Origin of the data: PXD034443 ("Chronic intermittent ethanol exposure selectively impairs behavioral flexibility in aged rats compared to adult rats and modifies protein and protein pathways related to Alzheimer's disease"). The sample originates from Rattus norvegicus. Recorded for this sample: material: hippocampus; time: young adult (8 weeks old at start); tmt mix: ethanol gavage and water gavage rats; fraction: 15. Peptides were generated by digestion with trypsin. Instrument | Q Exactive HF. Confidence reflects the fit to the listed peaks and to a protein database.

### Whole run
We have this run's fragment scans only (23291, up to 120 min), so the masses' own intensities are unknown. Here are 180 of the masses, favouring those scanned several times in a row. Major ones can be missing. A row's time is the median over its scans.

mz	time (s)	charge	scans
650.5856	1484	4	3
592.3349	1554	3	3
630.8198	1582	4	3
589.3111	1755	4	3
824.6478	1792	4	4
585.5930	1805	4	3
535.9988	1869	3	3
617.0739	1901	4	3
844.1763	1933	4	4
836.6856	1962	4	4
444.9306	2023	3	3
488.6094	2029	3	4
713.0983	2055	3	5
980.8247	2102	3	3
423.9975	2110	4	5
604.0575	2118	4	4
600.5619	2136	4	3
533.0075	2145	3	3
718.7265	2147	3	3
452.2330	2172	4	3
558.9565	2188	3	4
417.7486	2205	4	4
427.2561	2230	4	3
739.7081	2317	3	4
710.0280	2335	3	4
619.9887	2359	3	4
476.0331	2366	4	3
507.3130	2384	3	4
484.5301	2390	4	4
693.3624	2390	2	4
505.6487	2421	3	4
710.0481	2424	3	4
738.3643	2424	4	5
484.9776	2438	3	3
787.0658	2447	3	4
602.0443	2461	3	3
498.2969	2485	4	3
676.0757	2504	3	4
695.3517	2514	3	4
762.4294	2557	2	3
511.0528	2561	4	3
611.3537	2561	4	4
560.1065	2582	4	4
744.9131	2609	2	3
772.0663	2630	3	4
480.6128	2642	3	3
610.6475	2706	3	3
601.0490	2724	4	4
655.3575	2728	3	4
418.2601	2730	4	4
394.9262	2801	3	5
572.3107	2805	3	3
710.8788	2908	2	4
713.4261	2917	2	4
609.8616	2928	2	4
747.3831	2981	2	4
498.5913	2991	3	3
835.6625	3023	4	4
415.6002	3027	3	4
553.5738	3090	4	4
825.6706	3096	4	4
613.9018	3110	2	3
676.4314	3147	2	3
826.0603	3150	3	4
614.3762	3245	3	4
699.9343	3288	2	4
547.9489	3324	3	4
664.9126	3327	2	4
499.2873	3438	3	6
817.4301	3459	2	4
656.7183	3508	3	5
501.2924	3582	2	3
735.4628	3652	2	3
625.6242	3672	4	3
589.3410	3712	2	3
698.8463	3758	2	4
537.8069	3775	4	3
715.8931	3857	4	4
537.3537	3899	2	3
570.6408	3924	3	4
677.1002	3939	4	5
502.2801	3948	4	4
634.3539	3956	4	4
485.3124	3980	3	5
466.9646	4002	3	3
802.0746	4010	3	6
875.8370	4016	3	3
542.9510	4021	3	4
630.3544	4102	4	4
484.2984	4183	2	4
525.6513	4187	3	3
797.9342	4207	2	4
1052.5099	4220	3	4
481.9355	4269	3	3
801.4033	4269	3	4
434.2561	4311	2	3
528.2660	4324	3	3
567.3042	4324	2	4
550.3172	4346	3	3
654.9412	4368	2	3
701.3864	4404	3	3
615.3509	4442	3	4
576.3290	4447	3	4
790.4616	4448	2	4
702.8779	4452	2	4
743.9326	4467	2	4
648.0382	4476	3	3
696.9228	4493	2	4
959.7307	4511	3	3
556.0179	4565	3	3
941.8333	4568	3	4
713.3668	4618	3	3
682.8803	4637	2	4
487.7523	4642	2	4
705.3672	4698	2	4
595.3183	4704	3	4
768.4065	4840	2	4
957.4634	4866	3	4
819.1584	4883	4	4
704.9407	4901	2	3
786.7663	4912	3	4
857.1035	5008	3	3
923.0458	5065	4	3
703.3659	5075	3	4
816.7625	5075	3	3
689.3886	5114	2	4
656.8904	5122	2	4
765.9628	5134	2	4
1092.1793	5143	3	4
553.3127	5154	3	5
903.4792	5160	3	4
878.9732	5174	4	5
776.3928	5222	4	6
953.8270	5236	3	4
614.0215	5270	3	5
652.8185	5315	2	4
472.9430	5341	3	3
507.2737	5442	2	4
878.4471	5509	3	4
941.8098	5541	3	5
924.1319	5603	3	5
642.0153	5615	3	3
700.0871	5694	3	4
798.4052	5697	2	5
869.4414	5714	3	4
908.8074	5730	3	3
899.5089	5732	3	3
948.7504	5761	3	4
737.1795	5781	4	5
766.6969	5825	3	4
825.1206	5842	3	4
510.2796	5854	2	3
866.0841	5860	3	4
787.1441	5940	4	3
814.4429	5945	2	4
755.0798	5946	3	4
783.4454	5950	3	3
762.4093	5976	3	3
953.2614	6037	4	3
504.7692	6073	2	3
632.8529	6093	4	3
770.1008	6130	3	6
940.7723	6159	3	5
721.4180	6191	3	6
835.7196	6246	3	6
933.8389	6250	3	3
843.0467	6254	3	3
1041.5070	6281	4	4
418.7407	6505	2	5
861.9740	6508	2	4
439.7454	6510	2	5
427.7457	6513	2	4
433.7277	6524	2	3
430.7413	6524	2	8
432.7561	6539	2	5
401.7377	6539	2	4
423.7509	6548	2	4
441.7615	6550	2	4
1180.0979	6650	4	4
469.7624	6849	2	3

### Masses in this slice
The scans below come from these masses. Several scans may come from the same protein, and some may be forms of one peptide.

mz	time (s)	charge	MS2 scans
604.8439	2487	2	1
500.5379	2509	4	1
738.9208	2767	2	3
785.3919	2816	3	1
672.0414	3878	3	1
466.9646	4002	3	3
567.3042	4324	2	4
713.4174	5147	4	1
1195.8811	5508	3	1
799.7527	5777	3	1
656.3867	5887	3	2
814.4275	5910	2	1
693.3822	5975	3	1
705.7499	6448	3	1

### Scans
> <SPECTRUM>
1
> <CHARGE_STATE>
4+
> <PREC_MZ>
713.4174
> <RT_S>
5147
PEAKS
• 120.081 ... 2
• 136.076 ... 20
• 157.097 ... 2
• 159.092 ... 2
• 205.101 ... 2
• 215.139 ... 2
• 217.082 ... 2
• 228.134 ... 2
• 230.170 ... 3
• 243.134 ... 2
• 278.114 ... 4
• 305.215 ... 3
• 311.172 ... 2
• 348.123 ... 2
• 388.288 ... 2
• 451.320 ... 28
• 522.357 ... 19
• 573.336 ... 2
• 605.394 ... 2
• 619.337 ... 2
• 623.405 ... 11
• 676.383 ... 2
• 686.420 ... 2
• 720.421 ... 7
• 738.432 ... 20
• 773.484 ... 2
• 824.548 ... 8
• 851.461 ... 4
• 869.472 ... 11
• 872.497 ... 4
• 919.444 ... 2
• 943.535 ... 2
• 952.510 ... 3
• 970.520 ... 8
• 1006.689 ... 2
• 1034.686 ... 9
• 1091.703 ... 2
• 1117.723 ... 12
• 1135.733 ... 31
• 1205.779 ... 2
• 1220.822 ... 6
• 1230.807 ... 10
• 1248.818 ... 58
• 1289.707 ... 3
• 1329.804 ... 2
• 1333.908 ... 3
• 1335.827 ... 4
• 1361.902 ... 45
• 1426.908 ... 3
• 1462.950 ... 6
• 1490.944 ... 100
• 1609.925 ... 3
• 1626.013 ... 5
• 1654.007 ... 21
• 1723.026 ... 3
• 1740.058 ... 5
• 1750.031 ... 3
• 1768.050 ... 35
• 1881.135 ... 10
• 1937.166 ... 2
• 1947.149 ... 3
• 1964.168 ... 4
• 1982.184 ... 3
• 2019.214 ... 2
Putative peptide: [TMTpro]-SK[TMTpro]PLTLLEYNLTMDTAK[TMTpro] 99%
Marked peaks: 1490.944 [b8], 1248.818 [b6], 1361.902 [b7], 1768.050 [b10], 1135.733 [b5], 451.320 [y1], 1654.007 [b9], 738.432 [y4], 136.076 [immonium Y], 522.357 [y2], 1117.723 [b5-H2O], 869.472 [y5], 623.405 [y3], 1881.135 [b11], 1230.807 [b6-H2O], 1034.686 [b4], 824.548 [b2], 970.520 [y6], 720.421 [y4-H2O], 1462.950 [a8], 1220.822 [a6], 1740.058 [a10], 1626.013 [a9], 1964.168 [b12-H2O], 851.461 [y5-H2O], 278.114 [int YN], 952.510 [y6-H2O], 1333.908 [a7], 1982.184 [b12], 305.215 [intact tag], 1750.031 [b10-H2O], 348.123 [int TMD], 243.134 [int LE], 215.139 [int LT], 217.082 [int DT], 228.134 [int NL], 605.394 [y3-H2O], 1006.689 [a4]

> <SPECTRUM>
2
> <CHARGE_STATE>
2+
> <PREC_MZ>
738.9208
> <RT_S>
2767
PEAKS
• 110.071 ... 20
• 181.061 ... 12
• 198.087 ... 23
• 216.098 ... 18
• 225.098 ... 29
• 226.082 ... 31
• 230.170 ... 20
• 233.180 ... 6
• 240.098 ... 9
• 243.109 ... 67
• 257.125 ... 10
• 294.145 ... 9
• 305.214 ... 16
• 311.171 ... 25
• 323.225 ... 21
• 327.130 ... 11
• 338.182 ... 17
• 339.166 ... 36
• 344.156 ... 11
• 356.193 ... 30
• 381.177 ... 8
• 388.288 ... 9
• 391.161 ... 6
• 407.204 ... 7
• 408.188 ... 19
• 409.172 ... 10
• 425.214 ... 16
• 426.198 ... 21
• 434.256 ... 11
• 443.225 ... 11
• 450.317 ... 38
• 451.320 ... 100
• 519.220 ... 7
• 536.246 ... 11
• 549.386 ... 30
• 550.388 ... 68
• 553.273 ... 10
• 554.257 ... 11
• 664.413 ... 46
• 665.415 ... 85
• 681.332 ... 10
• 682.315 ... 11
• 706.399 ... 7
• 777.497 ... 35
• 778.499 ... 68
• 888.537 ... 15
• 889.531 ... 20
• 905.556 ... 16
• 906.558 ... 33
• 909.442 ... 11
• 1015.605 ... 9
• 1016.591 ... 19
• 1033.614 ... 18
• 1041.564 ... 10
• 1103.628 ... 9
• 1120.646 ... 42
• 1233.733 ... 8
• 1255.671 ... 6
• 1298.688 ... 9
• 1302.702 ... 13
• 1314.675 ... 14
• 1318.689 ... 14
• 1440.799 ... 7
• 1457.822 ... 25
Putative peptide: QNLSQQLDVK[TMTpro] 99%
Marked peaks: 451.320 [y1], 665.415 [y3], 778.499 [y4], 550.388 [y2], 243.109 [b2], 339.166 [b3-NH3], 906.558 [y5], 226.082 [b2-NH3], 356.193 [b3], 225.098 [b2-H2O], 198.087 [int SQ-H2O], 426.198 [b4-NH3], 889.531 [y5-NH3], 216.098 [int SQ], 338.182 [b3-H2O], 305.214 [intact tag], 425.214 [b4-H2O], 682.315 [b6-NH3], 443.225 [b4], 554.257 [b5-NH3], 344.156 [int SQQ], 909.442 [b8-H2O], 553.273 [b5-H2O], 257.125 [int QQ], 681.332 [b6-H2O], 1103.628 [y7-H2O]

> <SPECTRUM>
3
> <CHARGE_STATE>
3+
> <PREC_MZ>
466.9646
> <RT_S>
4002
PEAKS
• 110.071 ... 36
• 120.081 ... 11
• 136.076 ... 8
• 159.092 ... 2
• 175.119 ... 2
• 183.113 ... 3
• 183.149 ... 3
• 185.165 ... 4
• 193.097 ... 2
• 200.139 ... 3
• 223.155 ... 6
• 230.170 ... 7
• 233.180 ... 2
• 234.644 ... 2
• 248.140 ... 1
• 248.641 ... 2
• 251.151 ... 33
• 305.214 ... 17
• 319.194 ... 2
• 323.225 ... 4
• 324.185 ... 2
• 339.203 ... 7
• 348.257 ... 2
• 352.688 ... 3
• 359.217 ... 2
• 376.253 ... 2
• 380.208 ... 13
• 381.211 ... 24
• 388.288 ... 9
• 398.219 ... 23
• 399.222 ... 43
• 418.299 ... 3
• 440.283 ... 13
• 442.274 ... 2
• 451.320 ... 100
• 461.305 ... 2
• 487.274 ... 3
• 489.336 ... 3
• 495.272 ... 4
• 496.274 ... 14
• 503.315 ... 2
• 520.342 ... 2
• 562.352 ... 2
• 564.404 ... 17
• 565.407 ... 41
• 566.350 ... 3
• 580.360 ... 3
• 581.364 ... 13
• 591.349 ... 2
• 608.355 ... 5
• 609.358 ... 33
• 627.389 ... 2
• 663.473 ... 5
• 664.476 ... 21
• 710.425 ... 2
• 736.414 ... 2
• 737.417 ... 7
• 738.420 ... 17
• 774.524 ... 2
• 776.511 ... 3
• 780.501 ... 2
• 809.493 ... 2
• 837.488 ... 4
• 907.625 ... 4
Putative peptide: HLFPIQVIK[TMTpro] 99%
Marked peaks: 451.320 [y1], 110.071 [immonium H], 251.151 [b2], 398.219 [b3], 305.214 [intact tag], 564.404 [y2], 380.208 [b3-H2O], 120.081 [immonium F], 339.203 [int PIQ], 223.155 [a2], 663.473 [y3], 608.355 [b5], 495.272 [b4], 580.360 [a5], 736.414 [b6], 248.140 [b4++]

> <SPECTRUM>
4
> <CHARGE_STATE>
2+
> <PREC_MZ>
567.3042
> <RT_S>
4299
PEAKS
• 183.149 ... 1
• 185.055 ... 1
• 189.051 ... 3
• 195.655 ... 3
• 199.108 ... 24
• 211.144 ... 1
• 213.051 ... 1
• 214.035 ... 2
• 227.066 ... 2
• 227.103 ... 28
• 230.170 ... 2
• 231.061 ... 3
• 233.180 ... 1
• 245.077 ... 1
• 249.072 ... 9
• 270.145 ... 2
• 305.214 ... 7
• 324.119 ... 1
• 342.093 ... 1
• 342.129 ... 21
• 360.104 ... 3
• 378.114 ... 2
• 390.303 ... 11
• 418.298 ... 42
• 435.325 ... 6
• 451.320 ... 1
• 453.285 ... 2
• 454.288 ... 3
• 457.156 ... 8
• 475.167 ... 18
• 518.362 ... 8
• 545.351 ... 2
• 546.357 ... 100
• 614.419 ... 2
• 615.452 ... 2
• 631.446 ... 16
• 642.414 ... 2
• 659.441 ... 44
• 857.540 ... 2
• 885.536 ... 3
Putative peptide: [TMTpro]-IQLPEDD 99%
Marked peaks: 546.357 [b2], 659.441 [b3], 418.298 [b1], 227.103 [int PE], 199.108 [int PE-CO], 342.129 [int PED], 475.167 [y4], 631.446 [a3], 390.303 [a1], 249.072 [y2], 457.156 [y4-H2O], 518.362 [a2], 305.214 [intact tag], 231.061 [y2-H2O], 360.104 [y3-H2O], 885.536 [b5], 378.114 [y3], 642.414 [b3-NH3], 227.066 [int ED-H2O], 857.540 [a5], 245.077 [int ED], 211.144 [int LP], 324.119 [int PED-H2O], 183.149 [int LP-CO]

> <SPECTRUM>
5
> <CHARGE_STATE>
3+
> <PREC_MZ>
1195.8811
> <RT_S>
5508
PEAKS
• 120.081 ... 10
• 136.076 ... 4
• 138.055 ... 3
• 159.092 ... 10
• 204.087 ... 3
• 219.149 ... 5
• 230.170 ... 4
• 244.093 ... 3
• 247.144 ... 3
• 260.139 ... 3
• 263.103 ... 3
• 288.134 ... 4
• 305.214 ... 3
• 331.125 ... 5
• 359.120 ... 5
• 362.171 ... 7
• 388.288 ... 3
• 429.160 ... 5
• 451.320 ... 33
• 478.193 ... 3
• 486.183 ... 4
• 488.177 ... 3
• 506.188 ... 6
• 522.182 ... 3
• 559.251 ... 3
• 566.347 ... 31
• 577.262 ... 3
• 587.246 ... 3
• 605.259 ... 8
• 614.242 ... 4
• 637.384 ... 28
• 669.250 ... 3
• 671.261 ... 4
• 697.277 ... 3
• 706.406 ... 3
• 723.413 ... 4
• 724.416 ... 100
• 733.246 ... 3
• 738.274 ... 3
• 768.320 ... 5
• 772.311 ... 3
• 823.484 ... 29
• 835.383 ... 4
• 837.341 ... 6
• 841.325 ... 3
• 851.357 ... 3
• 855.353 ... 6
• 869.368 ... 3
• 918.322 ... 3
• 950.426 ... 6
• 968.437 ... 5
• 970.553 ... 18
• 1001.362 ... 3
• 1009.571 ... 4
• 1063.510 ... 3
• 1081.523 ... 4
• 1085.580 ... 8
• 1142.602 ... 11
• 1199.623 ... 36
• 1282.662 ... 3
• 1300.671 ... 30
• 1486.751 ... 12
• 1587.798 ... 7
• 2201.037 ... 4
Putative peptide: VFDAGDYSLLC[Carbamidomethyl]SGPSEDGQTWTGGDFVSADK[TMTpro] 99%
Marked peaks: 724.416 [y4], 1199.623 [y9], 451.320 [y1], 566.347 [y2], 1300.671 [y10], 823.484 [y5], 637.384 [y3], 970.553 [y6], 1486.751 [y11], 1142.602 [y8], 120.081 [immonium F], 159.092 [immonium W], 605.259 [b6], 1085.580 [y7], 1587.798 [y12], 362.171 [b3], 855.353 [b8], 837.341 [b8-H2O], 950.426 [b9-H2O], 968.437 [b9], 219.149 [a2], 429.160 [int PSED], 359.120 [int DAGD], 331.125 [int TGGD], 768.320 [b7], 1081.523 [b10], 614.242 [int PSEDGQ], 288.134 [int TW], 2201.037 [y18], 136.076 [immonium Y], 486.183 [int PSEDG], 305.214 [intact tag], 247.144 [b2], 587.246 [b6-H2O], 263.103 [int FD], 706.406 [y4-H2O], 1282.662 [y10-H2O], 244.093 [int DAG], 577.262 [a6], 1063.510 [b10-H2O], 260.139 [int TW-CO]

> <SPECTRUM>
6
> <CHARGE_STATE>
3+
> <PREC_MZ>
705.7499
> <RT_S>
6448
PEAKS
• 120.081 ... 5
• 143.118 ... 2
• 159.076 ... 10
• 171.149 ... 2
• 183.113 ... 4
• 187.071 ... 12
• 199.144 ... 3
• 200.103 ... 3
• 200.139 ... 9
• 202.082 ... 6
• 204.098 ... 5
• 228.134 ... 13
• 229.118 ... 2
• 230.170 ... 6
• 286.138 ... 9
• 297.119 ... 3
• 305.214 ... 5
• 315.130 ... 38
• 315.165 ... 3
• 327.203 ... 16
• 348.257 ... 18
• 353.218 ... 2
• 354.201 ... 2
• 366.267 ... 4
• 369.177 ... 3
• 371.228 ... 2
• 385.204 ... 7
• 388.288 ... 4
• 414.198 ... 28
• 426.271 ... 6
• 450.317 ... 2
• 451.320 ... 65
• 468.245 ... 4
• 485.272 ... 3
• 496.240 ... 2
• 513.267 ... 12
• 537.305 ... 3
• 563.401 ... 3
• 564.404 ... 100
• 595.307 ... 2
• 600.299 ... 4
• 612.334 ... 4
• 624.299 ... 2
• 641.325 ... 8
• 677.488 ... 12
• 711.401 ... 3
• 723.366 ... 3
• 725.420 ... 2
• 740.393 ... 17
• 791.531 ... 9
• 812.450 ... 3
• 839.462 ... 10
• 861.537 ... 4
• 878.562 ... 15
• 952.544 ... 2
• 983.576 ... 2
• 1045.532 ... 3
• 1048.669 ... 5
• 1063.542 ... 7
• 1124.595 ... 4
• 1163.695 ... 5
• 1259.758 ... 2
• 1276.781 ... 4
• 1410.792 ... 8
Putative peptide: DAQVVQVVLDGLSNILK[TMTpro] 99%
Marked peaks: 564.404 [y2], 451.320 [y1], 315.130 [b3], 414.198 [b4], 740.393 [b7], 327.203 [int QVV], 878.562 [y5], 228.134 [int QV], 187.071 [b2], 677.488 [y3], 513.267 [b5], 839.462 [b8], 159.076 [a2], 200.139 [int QV-CO], 791.531 [y4], 286.138 [int LDG], 641.325 [b6], 202.082 [int SN], 426.271 [int VVQV], 305.214 [intact tag], 1048.669 [y7], 1163.695 [y8], 861.537 [y5-NH3], 1124.595 [b11], 1276.781 [y9], 297.119 [b3-H2O], 723.366 [b7-NH3], 315.165 [int LSN], 485.272 [a5], 199.144 [int VV], 200.103 [int AQ], 952.544 [b9], 171.149 [int VV-CO], 496.240 [b5-NH3], 1259.758 [y9-NH3], 624.299 [b6-NH3], 229.118 [int LD]

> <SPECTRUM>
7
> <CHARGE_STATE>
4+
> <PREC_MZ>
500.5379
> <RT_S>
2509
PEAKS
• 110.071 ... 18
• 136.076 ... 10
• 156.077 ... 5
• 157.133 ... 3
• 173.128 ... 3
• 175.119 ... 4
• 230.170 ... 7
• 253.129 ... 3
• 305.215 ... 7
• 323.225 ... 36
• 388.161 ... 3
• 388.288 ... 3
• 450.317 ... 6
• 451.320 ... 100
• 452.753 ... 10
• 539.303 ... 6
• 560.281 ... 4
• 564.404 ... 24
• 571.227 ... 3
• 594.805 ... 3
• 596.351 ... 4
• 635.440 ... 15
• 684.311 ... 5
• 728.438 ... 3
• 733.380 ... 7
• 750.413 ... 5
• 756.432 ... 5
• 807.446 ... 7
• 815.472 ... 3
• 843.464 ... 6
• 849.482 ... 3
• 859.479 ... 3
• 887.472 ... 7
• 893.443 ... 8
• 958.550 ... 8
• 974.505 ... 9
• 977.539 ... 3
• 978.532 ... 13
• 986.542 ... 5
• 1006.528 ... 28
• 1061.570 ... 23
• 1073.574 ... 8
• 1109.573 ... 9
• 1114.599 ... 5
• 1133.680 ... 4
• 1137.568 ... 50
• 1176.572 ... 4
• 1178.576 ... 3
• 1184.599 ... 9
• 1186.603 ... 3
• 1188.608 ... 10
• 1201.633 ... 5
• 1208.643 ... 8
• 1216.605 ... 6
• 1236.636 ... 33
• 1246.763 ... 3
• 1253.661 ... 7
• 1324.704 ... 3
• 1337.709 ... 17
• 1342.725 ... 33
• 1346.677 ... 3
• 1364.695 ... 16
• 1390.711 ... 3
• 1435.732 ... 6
Putative peptide: [TMTpro]-YSHNSLMVQAIK[TMTpro] 99%
Marked peaks: 451.320 [y1], 1137.568 [b7], 1236.636 [b8], 1006.528 [b6], 564.404 [y2], 110.071 [immonium H], 1364.695 [b9], 635.440 [y3], 978.532 [a6], 136.076 [immonium Y], 1109.573 [a7], 893.443 [b5], 1208.643 [a8], 305.215 [intact tag], 1435.732 [b10], 560.281 [b7-H2O++], 1346.677 [b9-H2O]

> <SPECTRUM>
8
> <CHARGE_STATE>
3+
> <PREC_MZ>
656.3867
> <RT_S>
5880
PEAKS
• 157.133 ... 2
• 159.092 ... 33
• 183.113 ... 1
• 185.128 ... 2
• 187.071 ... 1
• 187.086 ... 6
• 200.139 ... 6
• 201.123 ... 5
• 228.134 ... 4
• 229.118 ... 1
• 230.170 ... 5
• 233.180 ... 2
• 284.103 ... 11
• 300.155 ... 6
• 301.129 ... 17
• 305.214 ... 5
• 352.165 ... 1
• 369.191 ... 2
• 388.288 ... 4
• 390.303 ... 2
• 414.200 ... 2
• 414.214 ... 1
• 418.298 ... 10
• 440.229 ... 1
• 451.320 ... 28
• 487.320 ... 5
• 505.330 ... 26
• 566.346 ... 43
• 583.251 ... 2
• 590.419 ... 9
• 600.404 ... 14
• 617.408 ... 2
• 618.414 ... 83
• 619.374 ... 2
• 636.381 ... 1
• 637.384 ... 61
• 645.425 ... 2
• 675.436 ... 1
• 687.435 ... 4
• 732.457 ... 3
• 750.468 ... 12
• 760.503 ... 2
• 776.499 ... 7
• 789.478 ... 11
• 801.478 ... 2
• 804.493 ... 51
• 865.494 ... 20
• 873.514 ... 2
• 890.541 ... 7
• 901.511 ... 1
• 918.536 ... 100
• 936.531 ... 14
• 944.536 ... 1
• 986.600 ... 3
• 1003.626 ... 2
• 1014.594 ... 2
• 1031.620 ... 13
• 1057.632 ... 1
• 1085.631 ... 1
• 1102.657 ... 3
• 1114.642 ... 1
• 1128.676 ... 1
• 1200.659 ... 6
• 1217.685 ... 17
Putative peptide: [TMTpro]-LSIWNIADIADK[TMTpro] 99%
Marked peaks: 918.536 [b5], 618.414 [b3], 637.384 [y3], 804.493 [b4], 566.346 [y2], 159.092 [immonium W], 451.320 [y1], 505.330 [b2], 865.494 [y5], 1217.685 [b8], 301.129 [int WN], 936.531 [y6], 600.404 [b3-H2O], 1031.620 [b6], 750.468 [y4], 418.298 [b1], 590.419 [a3], 776.499 [a4], 890.541 [a5], 300.155 [int IAD], 200.139 [int NI-CO], 1200.659 [b8-NH3], 201.123 [int SI], 487.320 [b2-H2O], 305.214 [intact tag], 228.134 [int NI], 1102.657 [b7], 732.457 [y4-H2O], 185.128 [int IA], 157.133 [int IA-CO], 619.374 [y3-H2O], 1003.626 [a6], 390.303 [a1], 414.200 [int NIAD], 1014.594 [b6-NH3], 414.214 [int IWN], 229.118 [int DI], 1085.631 [b7-NH3], 183.113 [int SI-H2O], 901.511 [b5-NH3], 187.071 [int AD]

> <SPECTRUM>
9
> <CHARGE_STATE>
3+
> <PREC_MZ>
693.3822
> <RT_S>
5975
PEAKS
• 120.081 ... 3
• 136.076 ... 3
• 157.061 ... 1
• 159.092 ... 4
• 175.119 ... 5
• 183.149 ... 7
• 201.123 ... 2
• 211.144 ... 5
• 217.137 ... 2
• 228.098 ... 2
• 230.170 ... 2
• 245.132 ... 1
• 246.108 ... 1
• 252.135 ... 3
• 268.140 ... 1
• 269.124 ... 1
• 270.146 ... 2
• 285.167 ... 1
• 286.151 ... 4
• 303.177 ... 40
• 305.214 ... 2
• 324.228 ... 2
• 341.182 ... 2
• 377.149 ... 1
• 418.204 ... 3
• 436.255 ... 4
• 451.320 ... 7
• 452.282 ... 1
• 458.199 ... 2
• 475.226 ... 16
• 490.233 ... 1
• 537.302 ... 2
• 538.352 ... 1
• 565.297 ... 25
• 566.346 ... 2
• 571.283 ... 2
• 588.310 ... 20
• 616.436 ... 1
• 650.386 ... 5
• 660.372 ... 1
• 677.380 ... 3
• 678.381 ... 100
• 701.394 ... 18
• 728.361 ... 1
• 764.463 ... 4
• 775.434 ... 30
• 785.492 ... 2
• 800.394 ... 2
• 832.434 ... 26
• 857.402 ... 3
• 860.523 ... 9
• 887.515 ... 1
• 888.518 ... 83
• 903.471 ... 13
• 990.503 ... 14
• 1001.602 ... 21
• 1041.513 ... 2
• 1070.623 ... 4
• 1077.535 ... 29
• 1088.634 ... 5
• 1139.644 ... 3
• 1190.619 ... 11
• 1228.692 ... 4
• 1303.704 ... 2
Putative peptide: [TMTpro]-MELPIISSAMLIGDQR 99%
Marked peaks: 678.381 [b3], 888.518 [b5], 303.177 [y2], 775.434 [b4], 1077.535 [y10], 832.434 [y7], 565.297 [b2], 1001.602 [b6], 588.310 [y5], 701.394 [y6], 475.226 [y4], 990.503 [y9], 903.471 [y8], 1190.619 [y11], 860.523 [a5], 183.149 [int LP-CO], 650.386 [a3], 1088.634 [b7], 175.119 [y1], 211.144 [int LP], 286.151 [y2-NH3], 436.255 [b1], 1228.692 [b9-H2O], 1070.623 [b7-H2O], 418.204 [y3], 228.098 [int SSA-H2O], 305.214 [intact tag], 458.199 [y4-NH3], 537.302 [a2], 571.283 [y5-NH3], 201.123 [int IS], 1303.704 [y12], 324.228 [int LPI], 217.137 [int ML-CO], 377.149 [int SSAM], 660.372 [b3-H2O], 285.167 [y2-H2O], 245.132 [int ML], 246.108 [int SSA]

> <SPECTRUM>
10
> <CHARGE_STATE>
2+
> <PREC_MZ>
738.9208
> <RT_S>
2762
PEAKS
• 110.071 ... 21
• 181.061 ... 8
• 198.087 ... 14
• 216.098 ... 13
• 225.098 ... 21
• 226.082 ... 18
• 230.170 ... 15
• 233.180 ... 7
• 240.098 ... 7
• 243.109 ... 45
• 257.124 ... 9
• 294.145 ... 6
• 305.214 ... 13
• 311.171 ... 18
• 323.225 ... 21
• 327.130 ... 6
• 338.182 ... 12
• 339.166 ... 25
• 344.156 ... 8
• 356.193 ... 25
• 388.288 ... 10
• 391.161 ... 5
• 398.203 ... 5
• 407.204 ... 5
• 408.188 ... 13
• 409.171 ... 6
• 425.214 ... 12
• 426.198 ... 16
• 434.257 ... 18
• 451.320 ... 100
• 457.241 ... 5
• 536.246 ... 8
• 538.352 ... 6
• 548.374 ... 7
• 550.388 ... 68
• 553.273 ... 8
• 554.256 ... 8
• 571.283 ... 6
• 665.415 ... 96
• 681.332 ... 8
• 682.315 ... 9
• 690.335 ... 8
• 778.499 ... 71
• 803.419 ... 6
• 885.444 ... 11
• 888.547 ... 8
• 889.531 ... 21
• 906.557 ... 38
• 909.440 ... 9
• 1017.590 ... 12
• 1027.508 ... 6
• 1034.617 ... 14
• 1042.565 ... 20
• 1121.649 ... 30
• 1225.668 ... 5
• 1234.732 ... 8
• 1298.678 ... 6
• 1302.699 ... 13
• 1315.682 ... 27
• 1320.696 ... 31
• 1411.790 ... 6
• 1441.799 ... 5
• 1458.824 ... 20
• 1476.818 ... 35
Same precursor as scan 2 and at about the same time. Shared peaks include that scan's b2, b3, y1, y2, y3, y4 and y5.
Putative peptide: QNLSQQLDVK[TMTpro] 99%
Marked peaks: 451.320 [y1], 665.415 [y3], 778.499 [y4], 550.388 [y2], 243.109 [b2], 906.557 [y5], 1121.649 [y7], 356.193 [b3], 339.166 [b3-NH3], 225.098 [b2-H2O], 889.531 [y5-NH3], 226.082 [b2-NH3], 426.198 [b4-NH3], 198.087 [int SQ-H2O], 1034.617 [y6], 216.098 [int SQ], 305.214 [intact tag], 338.182 [b3-H2O], 425.214 [b4-H2O], 1017.590 [y6-NH3], 257.124 [int QQ], 682.315 [b6-NH3], 909.440 [b8-H2O], 888.547 [y5-H2O], 344.156 [int SQQ], 681.332 [b6-H2O], 553.273 [b5-H2O], 554.256 [b5-NH3], 1234.732 [y8], 571.283 [b5], 457.241 [int LSQQ]

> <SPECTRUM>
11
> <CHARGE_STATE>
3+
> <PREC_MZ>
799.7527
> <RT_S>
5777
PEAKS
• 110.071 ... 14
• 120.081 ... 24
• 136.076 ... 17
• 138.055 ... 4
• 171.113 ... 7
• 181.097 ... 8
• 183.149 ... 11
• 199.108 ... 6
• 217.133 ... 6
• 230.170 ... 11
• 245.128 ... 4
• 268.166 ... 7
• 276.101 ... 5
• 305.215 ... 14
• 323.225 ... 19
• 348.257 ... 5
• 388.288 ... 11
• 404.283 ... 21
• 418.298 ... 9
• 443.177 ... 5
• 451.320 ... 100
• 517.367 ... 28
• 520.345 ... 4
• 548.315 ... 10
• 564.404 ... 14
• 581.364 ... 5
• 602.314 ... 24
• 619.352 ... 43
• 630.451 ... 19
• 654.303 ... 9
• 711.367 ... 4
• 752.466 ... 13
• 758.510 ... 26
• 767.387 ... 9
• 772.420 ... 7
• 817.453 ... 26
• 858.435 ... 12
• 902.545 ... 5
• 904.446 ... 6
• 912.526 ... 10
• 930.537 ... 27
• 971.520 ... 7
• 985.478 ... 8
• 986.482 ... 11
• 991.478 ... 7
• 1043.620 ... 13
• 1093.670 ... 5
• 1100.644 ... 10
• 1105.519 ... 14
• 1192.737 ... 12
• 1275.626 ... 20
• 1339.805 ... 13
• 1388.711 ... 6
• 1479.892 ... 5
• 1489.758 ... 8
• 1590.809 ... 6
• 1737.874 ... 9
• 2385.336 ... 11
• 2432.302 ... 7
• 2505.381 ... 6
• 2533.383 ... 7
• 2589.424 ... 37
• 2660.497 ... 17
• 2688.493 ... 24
Putative peptide: [TMTpro]-GWAPTLIGYSM[Oxidation]QGLC[Trioxidation]K[TMTpro] 90%
Marked peaks: 451.320 [y1], 619.352 [b3], 930.537 [b6], 817.453 [b5], 602.314 [y2], 136.076 [immonium Y], 305.215 [intact tag], 1043.620 [b7], 548.315 [b2], 1100.644 [b8], 912.526 [b6-H2O], 772.420 [y4], 902.545 [a6]

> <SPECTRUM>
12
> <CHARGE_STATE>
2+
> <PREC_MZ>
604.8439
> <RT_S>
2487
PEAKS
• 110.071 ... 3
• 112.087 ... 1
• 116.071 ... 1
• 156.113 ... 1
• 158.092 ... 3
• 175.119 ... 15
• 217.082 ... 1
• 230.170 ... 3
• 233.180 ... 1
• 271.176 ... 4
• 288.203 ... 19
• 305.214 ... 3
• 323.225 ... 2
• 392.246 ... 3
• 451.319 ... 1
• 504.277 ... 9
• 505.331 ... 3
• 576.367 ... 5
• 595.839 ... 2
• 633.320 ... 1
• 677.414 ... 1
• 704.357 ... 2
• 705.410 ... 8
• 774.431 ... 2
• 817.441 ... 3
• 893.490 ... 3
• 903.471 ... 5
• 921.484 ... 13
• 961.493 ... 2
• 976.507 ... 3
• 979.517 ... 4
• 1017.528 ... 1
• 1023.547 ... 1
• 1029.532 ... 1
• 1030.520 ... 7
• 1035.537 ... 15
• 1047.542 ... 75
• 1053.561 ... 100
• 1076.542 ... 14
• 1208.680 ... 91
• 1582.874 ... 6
Putative peptide: [TMTpro]-SLAESELR 99%
Marked peaks: 1208.680 [p], 288.203 [y2], 175.119 [y1], 921.484 [b6], 504.277 [y4], 705.410 [b4], 576.367 [b3], 903.471 [b6-H2O], 271.176 [y2-NH3], 505.331 [b2], 158.092 [y1-NH3], 893.490 [a6], 392.246 [b1], 305.214 [intact tag], 817.441 [y7], 774.431 [b5-H2O], 704.357 [y6], 595.839 [p-H2O++], 112.087 [immonium R-NH3], 677.414 [a4], 633.320 [y5]

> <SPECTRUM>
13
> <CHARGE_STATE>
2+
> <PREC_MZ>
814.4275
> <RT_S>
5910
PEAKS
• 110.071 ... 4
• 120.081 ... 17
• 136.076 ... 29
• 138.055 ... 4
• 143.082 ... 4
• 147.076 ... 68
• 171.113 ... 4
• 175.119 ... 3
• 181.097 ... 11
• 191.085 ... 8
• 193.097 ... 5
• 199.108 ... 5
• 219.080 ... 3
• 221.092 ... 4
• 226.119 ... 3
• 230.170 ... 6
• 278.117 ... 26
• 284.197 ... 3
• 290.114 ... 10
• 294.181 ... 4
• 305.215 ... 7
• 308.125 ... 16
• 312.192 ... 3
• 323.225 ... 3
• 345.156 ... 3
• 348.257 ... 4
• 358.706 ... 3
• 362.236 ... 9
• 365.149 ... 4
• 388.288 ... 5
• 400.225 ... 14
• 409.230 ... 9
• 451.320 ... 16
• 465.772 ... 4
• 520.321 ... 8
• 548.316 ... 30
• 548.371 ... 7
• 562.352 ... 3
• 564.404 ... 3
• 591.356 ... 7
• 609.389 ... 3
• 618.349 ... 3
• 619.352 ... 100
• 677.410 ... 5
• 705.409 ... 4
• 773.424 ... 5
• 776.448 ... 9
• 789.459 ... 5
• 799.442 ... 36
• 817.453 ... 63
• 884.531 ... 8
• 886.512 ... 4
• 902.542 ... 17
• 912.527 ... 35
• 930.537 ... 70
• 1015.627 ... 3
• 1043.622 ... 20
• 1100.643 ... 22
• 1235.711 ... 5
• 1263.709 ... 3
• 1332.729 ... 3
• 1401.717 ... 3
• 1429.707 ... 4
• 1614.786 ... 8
Against scan 11, this peptide measures about 769.40 Da lighter. Recurring here: that scan's b2, b3, b5, b6, b7 and b8.
Putative peptide: [TMTpro]-GWAPTLIGYSMQ 99%
Marked peaks: 619.352 [b3], 930.537 [b6], 147.076 [y1], 817.453 [b5], 799.442 [b5-H2O], 912.527 [b6-H2O], 548.316 [b2], 136.076 [immonium Y], 278.117 [y2], 1100.643 [b8], 1043.622 [b7], 902.542 [a6], 308.125 [int GYS], 181.097 [int PT-H2O], 290.114 [int GYS-H2O], 362.236 [b1], 520.321 [a2], 191.085 [int SM-CO], 591.356 [a3], 305.215 [intact tag], 789.459 [a5], 193.097 [int GY-CO], 1235.711 [a9], 199.108 [int PT], 171.113 [int IG], 221.092 [int GY], 365.149 [y3], 294.181 [int PTL-H2O], 219.080 [int SM], 1332.729 [b10-H2O], 1015.627 [a7], 312.192 [int PTL], 1263.709 [b9], 284.197 [int LIG]

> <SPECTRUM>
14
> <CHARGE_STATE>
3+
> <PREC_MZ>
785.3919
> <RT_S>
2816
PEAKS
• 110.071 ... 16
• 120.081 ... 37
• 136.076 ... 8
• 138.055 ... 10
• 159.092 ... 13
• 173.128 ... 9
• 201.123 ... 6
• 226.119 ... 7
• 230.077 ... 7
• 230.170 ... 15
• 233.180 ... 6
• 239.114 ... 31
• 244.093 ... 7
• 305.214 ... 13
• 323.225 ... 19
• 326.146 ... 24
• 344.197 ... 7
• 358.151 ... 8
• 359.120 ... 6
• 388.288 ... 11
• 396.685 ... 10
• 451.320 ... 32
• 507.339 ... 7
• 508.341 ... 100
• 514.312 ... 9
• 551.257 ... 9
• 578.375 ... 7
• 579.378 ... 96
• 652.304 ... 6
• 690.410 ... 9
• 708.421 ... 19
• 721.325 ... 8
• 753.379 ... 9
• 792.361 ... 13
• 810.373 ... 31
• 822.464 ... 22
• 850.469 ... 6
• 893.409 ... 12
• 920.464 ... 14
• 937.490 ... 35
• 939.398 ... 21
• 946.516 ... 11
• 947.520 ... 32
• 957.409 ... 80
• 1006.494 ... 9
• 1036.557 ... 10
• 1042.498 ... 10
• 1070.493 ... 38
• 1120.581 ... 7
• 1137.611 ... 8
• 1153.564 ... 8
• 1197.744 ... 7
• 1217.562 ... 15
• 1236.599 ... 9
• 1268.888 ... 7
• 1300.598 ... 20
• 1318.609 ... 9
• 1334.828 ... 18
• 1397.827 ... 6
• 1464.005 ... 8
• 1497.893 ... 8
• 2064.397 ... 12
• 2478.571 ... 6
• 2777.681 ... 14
Putative peptide: THSPQTSAM[Oxidation]LFTVDNEAGK[TMTpro] 99%
Marked peaks: 508.341 [y2], 579.378 [y3], 957.409 [b9], 1070.493 [b10], 120.081 [immonium F], 937.490 [y6], 451.320 [y1], 810.373 [b8], 239.114 [b2], 326.146 [b3], 822.464 [y5], 939.398 [b9-H2O], 1300.598 [b12-H2O], 708.421 [y4], 110.071 [immonium H], 1217.562 [b11], 920.464 [y6-NH3], 792.361 [b8-H2O], 305.214 [intact tag], 893.409 [b9-CH4SO], 1036.557 [y7], 396.685 [b8-H2O++], 1042.498 [a10], 173.128 [int TV-CO], 551.257 [b5], 1318.609 [b12], 1006.494 [y16-NH3++], 690.410 [y4-H2O], 721.325 [b7-H2O], 1137.611 [y8], 1153.564 [b11-CH4SO], 230.077 [int DN], 226.119 [int PQ], 1120.581 [y8-NH3], 244.093 [int NE], 359.120 [int DNE], 652.304 [b6], 201.123 [int TV]

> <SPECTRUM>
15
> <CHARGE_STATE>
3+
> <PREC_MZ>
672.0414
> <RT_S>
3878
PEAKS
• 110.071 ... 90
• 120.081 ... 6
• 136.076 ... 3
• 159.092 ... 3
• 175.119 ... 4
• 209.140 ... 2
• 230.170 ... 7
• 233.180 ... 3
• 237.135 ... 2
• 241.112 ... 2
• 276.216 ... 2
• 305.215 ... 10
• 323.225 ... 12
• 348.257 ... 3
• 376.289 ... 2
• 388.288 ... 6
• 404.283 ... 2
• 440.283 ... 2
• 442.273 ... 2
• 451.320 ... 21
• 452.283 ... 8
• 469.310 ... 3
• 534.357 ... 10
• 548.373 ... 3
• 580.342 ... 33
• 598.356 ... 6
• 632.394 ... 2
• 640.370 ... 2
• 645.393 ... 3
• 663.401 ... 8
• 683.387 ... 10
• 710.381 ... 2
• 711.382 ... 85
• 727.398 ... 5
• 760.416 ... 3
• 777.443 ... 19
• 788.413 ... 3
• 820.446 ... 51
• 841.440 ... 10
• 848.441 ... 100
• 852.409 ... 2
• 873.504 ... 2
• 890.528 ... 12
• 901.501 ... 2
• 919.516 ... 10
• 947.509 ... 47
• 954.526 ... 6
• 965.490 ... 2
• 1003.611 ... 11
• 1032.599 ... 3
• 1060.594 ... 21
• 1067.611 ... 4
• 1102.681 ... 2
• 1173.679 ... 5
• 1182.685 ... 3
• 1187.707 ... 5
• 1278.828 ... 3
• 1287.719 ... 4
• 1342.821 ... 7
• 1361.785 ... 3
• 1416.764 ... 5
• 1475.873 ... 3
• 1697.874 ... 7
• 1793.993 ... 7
Putative peptide: [TMTpro]-FQMHVLLNEM[Oxidation]K[TMTpro] 99%
Marked peaks: 848.441 [b4], 110.071 [immonium H], 711.382 [b3], 820.446 [a4], 947.509 [b5], 580.342 [b2], 451.320 [y1], 1060.594 [b6], 777.443 [y4-CH4SO], 890.528 [y5-CH4SO], 1003.611 [y6-CH4SO], 919.516 [a5], 534.357 [y2-CH4SO], 841.440 [y4], 683.387 [a3], 305.215 [intact tag], 663.401 [y3-CH4SO], 452.283 [b1], 598.356 [y2], 954.526 [y5], 120.081 [immonium F], 1173.679 [b7], 727.398 [y3], 1416.764 [b9], 1067.611 [y6], 1287.719 [b8], 1032.599 [a6], 440.283 [int VLLN], 1102.681 [y7-CH4SO], 209.140 [int HV-CO], 237.135 [int HV]

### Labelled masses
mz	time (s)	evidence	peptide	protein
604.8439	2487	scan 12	[TMTpro]-SLAESELR	Ampd2
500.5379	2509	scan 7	[TMTpro]-YSHNSLMVQAIK[TMTpro]	Wdr7
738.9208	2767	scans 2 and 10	QNLSQQLDVK[TMTpro]	Atp2b4
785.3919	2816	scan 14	THSPQTSAM[Oxidation]LFTVDNEAGK[TMTpro]	Aars1
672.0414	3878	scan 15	[TMTpro]-FQMHVLLNEM[Oxidation]K[TMTpro]	Ampd2
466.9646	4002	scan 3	HLFPIQVIK[TMTpro]	Wdr7
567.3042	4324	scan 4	[TMTpro]-IQLPEDD	Ndufb11
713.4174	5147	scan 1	[TMTpro]-SK[TMTpro]PLTLLEYNLTMDTAK[TMTpro]	Wdr7
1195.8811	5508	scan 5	VFDAGDYSLLC[Carbamidomethyl]SGPSEDGQTWTGGDFVSADK[TMTpro]	Wdr7
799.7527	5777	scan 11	[TMTpro]-GWAPTLIGYSM[Oxidation]QGLC[Trioxidation]K[TMTpro]	Slc25a3
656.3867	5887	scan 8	[TMTpro]-LSIWNIADIADK[TMTpro]	Wdr7
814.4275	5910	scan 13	[TMTpro]-GWAPTLIGYSMQ	Slc25a3
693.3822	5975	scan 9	[TMTpro]-MELPIISSAMLIGDQR	Acsbg1
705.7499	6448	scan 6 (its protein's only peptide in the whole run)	DAQVVQVVLDGLSNILK[TMTpro]	Kpna4 (rests on one peptide)

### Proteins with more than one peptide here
- Scans 1, 3, 5, 7 and 8: 5 peptides of WD repeat-containing protein 7 (Wdr7, Q9ERH3). These scans cover residues 240-270, 353-364, 559-567, 669-680 and 785-801 of its 1488 residues.
- Scans 11 and 13: 2 peptides of Solute carrier family 25 member 3 (Slc25a3, P16036). These scans cover residues 116-131 of its 356 residues.
- Scans 12 and 15: 2 peptides of AMP deaminase 2 (Ampd2, Q02356). These scans cover residues 79-86 and 332-342 of its 824 residues.